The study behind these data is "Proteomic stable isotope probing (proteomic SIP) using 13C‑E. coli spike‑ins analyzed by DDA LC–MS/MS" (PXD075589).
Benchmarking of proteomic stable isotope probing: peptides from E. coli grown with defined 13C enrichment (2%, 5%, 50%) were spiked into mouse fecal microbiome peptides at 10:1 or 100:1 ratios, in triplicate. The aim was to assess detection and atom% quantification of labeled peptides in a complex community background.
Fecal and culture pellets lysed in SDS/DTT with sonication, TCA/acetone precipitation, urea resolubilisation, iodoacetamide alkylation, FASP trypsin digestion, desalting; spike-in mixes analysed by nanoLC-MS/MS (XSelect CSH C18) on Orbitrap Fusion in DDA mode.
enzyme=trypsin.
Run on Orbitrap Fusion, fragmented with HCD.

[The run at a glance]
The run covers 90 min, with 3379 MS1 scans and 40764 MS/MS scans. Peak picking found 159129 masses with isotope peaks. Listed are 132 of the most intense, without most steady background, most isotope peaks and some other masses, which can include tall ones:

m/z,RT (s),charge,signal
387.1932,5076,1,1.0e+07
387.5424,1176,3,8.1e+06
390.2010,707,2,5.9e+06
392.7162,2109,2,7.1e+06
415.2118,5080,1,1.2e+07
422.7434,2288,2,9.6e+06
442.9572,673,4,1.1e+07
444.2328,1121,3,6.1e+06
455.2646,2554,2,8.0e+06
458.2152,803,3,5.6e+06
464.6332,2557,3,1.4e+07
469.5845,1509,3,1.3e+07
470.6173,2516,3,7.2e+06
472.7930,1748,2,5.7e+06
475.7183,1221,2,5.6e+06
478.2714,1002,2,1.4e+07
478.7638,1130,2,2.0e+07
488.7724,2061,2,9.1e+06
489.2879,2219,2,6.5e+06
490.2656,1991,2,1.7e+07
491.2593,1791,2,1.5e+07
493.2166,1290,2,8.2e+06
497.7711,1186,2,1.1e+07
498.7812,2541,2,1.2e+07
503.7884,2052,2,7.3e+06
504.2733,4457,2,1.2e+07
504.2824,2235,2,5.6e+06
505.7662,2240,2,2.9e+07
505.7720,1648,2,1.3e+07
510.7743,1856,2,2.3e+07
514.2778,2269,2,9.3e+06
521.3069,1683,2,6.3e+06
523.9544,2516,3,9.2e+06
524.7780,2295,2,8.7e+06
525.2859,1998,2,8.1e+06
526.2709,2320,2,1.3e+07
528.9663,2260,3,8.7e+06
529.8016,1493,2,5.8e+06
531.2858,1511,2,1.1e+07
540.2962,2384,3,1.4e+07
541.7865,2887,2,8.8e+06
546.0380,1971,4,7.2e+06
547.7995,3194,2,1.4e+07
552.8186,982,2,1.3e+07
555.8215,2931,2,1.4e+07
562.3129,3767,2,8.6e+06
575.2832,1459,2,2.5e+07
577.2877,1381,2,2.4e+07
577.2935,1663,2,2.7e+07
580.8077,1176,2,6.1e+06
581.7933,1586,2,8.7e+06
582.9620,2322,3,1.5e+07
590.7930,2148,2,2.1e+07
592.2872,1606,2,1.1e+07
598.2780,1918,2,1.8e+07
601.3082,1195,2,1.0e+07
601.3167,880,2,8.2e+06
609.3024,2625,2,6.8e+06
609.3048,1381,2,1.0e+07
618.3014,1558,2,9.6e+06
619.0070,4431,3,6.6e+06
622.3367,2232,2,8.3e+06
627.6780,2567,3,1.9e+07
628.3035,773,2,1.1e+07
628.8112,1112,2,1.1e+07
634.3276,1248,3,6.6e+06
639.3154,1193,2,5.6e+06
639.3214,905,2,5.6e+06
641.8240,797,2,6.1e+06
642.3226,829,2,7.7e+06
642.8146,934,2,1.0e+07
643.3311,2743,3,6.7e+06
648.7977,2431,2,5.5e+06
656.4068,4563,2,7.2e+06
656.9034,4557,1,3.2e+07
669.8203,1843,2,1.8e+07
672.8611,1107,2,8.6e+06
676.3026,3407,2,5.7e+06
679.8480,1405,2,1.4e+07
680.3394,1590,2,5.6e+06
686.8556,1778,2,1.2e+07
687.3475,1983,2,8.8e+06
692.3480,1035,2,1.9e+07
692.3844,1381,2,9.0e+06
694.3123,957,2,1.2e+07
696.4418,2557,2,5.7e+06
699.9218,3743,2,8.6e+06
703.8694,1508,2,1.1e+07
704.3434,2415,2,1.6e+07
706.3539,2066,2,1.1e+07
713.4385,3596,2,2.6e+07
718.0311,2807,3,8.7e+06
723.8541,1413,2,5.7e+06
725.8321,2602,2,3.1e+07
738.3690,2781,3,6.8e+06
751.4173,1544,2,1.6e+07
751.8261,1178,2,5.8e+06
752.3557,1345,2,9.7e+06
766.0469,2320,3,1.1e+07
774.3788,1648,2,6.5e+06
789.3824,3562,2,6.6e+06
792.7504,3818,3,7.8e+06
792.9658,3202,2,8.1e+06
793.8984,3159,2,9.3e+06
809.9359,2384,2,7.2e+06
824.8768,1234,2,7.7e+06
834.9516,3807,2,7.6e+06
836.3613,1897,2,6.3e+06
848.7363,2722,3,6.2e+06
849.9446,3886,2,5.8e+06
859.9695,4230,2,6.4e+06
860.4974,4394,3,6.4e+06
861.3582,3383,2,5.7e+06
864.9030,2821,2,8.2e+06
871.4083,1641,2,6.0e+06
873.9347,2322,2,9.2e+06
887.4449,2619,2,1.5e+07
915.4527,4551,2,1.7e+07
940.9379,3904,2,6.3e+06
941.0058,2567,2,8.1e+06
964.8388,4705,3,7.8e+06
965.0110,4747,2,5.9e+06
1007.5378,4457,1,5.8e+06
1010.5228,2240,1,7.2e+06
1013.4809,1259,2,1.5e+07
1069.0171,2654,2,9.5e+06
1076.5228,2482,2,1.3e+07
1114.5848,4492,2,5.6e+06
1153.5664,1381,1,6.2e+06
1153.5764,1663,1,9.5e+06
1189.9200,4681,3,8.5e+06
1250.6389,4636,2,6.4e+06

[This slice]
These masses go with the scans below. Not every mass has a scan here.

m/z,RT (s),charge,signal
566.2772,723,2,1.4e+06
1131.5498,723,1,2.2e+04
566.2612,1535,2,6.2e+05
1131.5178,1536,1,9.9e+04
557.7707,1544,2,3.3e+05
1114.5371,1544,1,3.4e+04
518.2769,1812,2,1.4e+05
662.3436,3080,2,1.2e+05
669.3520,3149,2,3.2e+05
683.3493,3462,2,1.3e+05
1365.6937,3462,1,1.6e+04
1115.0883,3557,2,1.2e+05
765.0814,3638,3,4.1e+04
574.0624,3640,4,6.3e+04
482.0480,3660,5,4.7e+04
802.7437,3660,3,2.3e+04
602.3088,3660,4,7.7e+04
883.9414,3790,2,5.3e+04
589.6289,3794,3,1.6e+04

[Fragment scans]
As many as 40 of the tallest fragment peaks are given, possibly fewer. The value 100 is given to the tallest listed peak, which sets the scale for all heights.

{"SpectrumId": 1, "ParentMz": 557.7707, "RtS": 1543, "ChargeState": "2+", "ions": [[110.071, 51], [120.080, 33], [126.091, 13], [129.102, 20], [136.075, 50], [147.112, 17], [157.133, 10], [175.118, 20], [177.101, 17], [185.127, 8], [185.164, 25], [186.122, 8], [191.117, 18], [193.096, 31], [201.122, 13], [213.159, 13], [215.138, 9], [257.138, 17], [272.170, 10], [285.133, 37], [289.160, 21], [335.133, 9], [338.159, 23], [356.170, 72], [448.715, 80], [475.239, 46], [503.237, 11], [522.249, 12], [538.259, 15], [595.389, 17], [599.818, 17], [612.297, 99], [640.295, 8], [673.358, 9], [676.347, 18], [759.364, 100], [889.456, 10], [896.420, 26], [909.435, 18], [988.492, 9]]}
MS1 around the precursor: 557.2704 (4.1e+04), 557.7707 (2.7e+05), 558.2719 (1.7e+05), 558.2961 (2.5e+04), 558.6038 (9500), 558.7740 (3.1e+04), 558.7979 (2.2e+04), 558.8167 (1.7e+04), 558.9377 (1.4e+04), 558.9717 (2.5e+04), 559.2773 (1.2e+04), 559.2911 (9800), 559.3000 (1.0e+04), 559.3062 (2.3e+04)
Candidates, best first: {"AFHFHWGGR": "99%"}
Annotation: imm. H (110.071); imm. F (120.080); y1 (175.118); a2 (191.117); internal FH-CO (257.138); internal FH (285.133); y3 (289.160); b3-H2O (338.159); b3 (356.170); y7 2+ (448.715); y4 (475.239); b4 (503.237); y8 2+ (522.249); y5 (612.297); b5 (640.295); y6 (759.364); y7 (896.420)

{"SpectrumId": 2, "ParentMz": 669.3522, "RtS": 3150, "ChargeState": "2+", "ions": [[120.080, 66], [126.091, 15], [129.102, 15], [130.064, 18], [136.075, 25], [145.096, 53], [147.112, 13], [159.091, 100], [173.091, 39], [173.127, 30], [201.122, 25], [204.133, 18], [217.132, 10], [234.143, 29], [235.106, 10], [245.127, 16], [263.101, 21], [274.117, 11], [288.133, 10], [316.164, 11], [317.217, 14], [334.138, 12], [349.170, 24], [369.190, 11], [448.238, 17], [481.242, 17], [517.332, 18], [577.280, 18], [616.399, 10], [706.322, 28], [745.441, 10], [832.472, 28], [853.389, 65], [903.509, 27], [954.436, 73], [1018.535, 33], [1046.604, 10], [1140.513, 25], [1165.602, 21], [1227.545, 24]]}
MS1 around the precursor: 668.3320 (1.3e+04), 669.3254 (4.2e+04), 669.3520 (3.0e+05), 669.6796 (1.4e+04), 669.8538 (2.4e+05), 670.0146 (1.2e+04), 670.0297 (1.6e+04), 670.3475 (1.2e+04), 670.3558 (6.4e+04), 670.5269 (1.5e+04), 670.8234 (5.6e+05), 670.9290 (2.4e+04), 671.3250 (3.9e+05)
Candidates, best first: no confident match

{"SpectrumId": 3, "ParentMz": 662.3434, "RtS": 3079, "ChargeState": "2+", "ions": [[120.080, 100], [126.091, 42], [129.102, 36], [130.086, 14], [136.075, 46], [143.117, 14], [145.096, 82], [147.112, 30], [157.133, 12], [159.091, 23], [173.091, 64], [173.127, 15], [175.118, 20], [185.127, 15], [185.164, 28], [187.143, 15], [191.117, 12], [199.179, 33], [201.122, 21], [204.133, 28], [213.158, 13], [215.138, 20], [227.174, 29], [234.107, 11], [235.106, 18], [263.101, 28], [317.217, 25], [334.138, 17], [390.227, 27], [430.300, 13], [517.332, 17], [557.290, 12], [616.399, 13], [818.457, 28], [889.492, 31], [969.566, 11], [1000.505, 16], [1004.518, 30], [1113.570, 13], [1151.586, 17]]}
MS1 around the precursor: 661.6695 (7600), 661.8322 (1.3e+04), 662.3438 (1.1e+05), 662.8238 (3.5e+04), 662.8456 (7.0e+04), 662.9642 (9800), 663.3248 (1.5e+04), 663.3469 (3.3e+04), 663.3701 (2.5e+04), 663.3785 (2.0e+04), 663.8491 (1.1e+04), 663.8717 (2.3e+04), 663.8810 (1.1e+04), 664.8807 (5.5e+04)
Candidates, best first: {"TAFDASDVSLLGK": "99%"}
Annotation: imm. F (120.080); y1-H2O (129.102); y1-NH3 (130.086); a2 (145.096); y1 (147.112); b2 (173.091); internal SL-CO (173.127); internal LL-CO (199.179); internal SL (201.122); y2 (204.133); internal LL (227.174); internal FD-CO (235.106); internal FD (263.101); y3 (317.217); internal AFD (334.138); y4 (430.300); y5 (517.332); y6 (616.399); y8 (818.457); y9 (889.492); y10 (1004.518); y11 (1151.586)

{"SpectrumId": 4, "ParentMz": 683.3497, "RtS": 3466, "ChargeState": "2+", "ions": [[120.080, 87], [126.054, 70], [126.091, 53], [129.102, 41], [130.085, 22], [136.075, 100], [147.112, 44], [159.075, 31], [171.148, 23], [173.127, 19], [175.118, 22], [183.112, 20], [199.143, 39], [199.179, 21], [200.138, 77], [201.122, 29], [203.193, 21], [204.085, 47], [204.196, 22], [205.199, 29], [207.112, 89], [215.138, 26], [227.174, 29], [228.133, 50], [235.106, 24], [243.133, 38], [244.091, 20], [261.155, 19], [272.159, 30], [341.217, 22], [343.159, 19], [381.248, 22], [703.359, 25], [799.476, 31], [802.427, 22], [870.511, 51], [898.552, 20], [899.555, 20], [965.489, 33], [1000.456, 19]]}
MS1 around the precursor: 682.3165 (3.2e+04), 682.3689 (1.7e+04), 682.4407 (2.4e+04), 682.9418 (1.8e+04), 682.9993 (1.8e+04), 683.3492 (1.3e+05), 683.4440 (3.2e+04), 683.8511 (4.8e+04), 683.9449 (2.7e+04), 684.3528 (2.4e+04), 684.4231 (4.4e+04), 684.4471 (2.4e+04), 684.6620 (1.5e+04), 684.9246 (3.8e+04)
Candidates, best first: {"SALEYVEALENK": "99%"}
Annotation: y1-H2O (129.102); y1-NH3 (130.085); imm. Y (136.075); y1 (147.112); b2 (159.075); y2 (261.155); b3 (272.159); y6 (703.359); y7 (802.427); y8 (965.489)

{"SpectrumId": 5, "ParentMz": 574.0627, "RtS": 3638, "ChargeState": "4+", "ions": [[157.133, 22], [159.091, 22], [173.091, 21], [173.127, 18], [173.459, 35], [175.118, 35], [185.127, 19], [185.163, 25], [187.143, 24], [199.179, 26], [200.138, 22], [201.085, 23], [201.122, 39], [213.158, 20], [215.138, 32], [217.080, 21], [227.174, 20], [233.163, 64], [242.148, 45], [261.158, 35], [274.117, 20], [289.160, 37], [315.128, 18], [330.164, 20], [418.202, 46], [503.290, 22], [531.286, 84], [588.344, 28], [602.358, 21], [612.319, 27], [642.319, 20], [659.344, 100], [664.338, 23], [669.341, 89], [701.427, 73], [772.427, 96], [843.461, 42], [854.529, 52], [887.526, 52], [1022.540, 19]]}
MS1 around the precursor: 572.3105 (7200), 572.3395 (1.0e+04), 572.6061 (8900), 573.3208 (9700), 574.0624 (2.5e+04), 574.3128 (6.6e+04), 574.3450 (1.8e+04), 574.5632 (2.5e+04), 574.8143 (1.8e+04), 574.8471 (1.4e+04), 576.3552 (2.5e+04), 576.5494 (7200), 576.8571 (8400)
Candidates, best first: {"RPDKDAQLVAENIALQLENR": "90%"}
Annotation: y1 (175.118); y2 (289.160); internal DAQ (315.128); y3 (418.202); y4 (531.286); b11 2+ (612.319); y5-NH3 (642.319); y5 (659.344); b12 2+ (669.341); y6 (772.427); y7 (843.461)

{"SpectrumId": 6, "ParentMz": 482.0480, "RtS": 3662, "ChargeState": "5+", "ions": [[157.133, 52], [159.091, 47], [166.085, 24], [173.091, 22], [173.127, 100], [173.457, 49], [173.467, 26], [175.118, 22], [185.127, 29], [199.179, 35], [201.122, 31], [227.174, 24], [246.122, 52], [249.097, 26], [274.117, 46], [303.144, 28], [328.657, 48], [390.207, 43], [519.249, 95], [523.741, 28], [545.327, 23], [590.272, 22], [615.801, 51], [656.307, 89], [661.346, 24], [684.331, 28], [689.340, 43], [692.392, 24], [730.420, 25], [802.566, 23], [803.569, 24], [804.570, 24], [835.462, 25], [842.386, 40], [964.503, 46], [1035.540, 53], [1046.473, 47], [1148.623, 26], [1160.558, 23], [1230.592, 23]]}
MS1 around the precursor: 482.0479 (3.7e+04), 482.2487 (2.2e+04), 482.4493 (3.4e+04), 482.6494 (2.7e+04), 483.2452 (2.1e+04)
Candidates, best first: {"IATVQHEFLHALGFWHEQSR": "90%"}
Annotation: a2 (157.133); imm. W (159.091); internal AT (173.091); internal TV-CO (173.127); y1 (175.118); b2 (185.127); internal TV (201.122); y5 2+ (328.657); y3 (390.207); y4 (519.249); y8 2+ (523.741); y10 2+ (615.801); y5 (656.307); y11 2+ (684.331); y6 (842.386); y8 (1046.473); y10 (1230.592)

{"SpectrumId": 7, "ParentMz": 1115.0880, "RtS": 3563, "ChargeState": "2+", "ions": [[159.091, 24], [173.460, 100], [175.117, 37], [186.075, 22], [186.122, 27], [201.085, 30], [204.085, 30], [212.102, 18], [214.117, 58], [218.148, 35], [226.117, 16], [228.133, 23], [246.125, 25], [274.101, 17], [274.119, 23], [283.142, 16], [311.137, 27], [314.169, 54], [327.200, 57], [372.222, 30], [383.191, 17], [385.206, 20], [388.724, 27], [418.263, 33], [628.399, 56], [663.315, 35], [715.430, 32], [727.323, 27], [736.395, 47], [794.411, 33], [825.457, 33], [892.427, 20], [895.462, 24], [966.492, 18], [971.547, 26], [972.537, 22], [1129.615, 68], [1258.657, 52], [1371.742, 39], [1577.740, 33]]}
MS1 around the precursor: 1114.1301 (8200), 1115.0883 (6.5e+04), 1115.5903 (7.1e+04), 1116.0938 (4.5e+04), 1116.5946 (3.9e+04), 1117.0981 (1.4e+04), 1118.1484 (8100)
Candidates, best first: no confident match

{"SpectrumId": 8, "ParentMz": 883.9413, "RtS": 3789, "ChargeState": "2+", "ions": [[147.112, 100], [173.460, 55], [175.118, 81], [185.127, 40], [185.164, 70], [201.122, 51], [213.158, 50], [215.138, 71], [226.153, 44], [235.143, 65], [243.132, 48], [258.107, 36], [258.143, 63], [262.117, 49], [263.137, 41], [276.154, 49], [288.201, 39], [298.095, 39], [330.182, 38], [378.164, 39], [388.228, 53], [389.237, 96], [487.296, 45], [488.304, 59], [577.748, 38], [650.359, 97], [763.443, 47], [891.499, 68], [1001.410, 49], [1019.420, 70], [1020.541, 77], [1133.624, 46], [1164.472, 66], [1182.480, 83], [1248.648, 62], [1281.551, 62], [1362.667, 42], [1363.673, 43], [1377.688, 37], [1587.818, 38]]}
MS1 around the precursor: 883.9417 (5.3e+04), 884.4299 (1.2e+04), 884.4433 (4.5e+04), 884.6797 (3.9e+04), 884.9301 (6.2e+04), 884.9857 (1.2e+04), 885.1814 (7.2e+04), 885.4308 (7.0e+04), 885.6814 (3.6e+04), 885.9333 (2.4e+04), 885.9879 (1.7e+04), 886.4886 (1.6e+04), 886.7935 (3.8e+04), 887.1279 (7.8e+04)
Candidates, best first: {"FNQEDLEQIYVNVR": "99%"}
Annotation: y1 (175.118); b2 (262.117); y3 (388.228); y4 (487.296); y5 (650.359); y6 (763.443); y7 (891.499); y8 (1020.541); y9 (1133.624); y10 (1248.648); y11 (1377.688)
Probably mixed in: VYDLHGSC(cam)SYVLASVC(cam)HPKPGDEEFSIVLEK [z=4] - y1 (147.112); b2 (263.137); y2 (276.154); b3 (378.164); y3 (389.237); y4 (488.304); b9 (1019.420); b10 (1182.480); b11 (1281.551); y12 (1362.667); y14 (1587.818)

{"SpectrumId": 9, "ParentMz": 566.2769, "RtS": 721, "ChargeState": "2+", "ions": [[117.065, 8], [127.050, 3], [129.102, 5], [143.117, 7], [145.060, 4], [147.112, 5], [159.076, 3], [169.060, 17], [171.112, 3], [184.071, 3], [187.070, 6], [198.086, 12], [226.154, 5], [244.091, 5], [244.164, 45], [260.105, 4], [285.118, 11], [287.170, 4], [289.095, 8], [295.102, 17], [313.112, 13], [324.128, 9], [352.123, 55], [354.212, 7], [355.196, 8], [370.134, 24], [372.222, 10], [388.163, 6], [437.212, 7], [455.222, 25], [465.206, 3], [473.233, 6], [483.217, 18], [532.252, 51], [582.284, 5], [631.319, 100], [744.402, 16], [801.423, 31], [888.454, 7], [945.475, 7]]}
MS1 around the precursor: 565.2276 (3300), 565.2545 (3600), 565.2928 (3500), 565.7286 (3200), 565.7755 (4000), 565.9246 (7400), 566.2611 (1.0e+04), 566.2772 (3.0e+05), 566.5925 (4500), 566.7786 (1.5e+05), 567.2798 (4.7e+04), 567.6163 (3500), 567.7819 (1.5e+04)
Candidates, best first: {"EGGSGIVC(cam)QPK": "99%"}
Annotation: internal GS-CO (117.065); internal GS-H2O (127.050); y1-H2O (129.102); internal GI-CO (143.117); internal GS (145.060); y1 (147.112); a2 (159.076); b2-H2O (169.060); internal GI (171.112); b2 (187.070); y2-H2O (226.154); b3 (244.091); y2 (244.164); internal VC(cam) (260.105); internal C(cam)Q (289.095); b4-H2O (313.112); y3-H2O (354.212); y3-NH3 (355.196); b5-H2O (370.134); y3 (372.222); internal VC(cam)Q (388.163); b6-H2O (483.217); y4 (532.252); b7-H2O (582.284); y5 (631.319); y6 (744.402); y7 (801.423); y8 (888.454); y9 (945.475)

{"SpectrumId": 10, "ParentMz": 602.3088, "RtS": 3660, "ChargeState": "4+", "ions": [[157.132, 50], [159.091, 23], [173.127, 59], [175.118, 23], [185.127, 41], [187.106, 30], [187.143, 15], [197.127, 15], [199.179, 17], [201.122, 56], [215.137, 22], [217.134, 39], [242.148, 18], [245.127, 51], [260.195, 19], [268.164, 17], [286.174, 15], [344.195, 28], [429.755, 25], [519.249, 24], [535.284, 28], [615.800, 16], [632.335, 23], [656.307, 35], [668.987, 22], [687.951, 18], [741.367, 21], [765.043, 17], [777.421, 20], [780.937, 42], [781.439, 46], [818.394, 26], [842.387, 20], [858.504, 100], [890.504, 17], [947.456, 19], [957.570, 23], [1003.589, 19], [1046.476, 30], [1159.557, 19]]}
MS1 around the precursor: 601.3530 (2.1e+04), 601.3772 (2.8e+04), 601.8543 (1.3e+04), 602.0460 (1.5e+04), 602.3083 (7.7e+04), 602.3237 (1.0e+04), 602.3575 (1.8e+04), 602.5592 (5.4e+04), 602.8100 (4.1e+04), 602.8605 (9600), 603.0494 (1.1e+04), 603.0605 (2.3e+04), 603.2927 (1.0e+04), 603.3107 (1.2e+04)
The same neutral mass as scan 6, at another charge and at about the same time. Shared peaks include that scan's b2, y1, y4, y5, y6, y8 and y10 2+.
Candidates, best first: {"IATVQHEFLHALGFWHEQSR": "99%"}
Annotation: a2 (157.132); imm. W (159.091); y1 (175.118); b2 (185.127); internal ALG (242.148); b3-H2O (268.164); b3 (286.174); y4 (519.249); y10 2+ (615.800); y5 (656.307); y18 3+ (741.367); y19 3+ (765.043); y6 (842.387); y15 2+ (947.456); y8 (1046.476); y9 (1159.557)

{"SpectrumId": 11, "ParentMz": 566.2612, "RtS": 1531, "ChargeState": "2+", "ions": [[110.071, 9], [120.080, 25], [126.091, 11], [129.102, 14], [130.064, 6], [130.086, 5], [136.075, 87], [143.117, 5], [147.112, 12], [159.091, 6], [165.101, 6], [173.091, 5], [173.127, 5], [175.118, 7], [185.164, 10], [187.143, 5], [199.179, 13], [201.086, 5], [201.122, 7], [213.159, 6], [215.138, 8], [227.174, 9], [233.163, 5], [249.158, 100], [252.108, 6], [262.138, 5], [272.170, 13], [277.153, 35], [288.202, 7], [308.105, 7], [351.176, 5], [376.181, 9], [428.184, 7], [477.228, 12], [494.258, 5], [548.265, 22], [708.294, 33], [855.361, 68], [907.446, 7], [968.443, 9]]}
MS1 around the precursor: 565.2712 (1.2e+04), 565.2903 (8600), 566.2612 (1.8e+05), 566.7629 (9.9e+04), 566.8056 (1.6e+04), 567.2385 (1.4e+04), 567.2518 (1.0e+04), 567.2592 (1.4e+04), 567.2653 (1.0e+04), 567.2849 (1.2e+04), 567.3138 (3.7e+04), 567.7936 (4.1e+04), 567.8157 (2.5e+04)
Candidates, best first: {"YLFC(cam)ATNDK": "99%"}
Annotation: imm. F (120.080); y1-H2O (129.102); y1-NH3 (130.086); imm. Y (136.075); y1 (147.112); internal AT (173.091); a2 (249.158); y2 (262.138); b2 (277.153); internal FC(cam) (308.105); y3 (376.181); y7 2+ (428.184); y4 (477.228); y5 (548.265); y6 (708.294); y7 (855.361); y8 (968.443)

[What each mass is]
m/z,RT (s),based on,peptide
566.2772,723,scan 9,EGGSGIVC(cam)QPK
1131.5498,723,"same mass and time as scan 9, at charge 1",EGGSGIVC(cam)QPK
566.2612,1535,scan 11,YLFC(cam)ATNDK
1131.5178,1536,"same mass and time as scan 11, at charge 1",YLFC(cam)ATNDK
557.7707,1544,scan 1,AFHFHWGGR
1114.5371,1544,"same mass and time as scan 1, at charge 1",AFHFHWGGR
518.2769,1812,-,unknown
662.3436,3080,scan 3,TAFDASDVSLLGK
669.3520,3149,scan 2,unknown
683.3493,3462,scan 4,SALEYVEALENK
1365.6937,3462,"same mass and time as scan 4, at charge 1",SALEYVEALENK
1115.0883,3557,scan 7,unknown
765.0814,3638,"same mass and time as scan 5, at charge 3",RPDKDAQLVAENIALQLENR
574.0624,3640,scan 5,RPDKDAQLVAENIALQLENR
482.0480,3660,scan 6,IATVQHEFLHALGFWHEQSR
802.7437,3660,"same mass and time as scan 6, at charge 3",IATVQHEFLHALGFWHEQSR
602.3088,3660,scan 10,IATVQHEFLHALGFWHEQSR
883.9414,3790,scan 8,FNQEDLEQIYVNVR
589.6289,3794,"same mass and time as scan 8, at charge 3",FNQEDLEQIYVNVR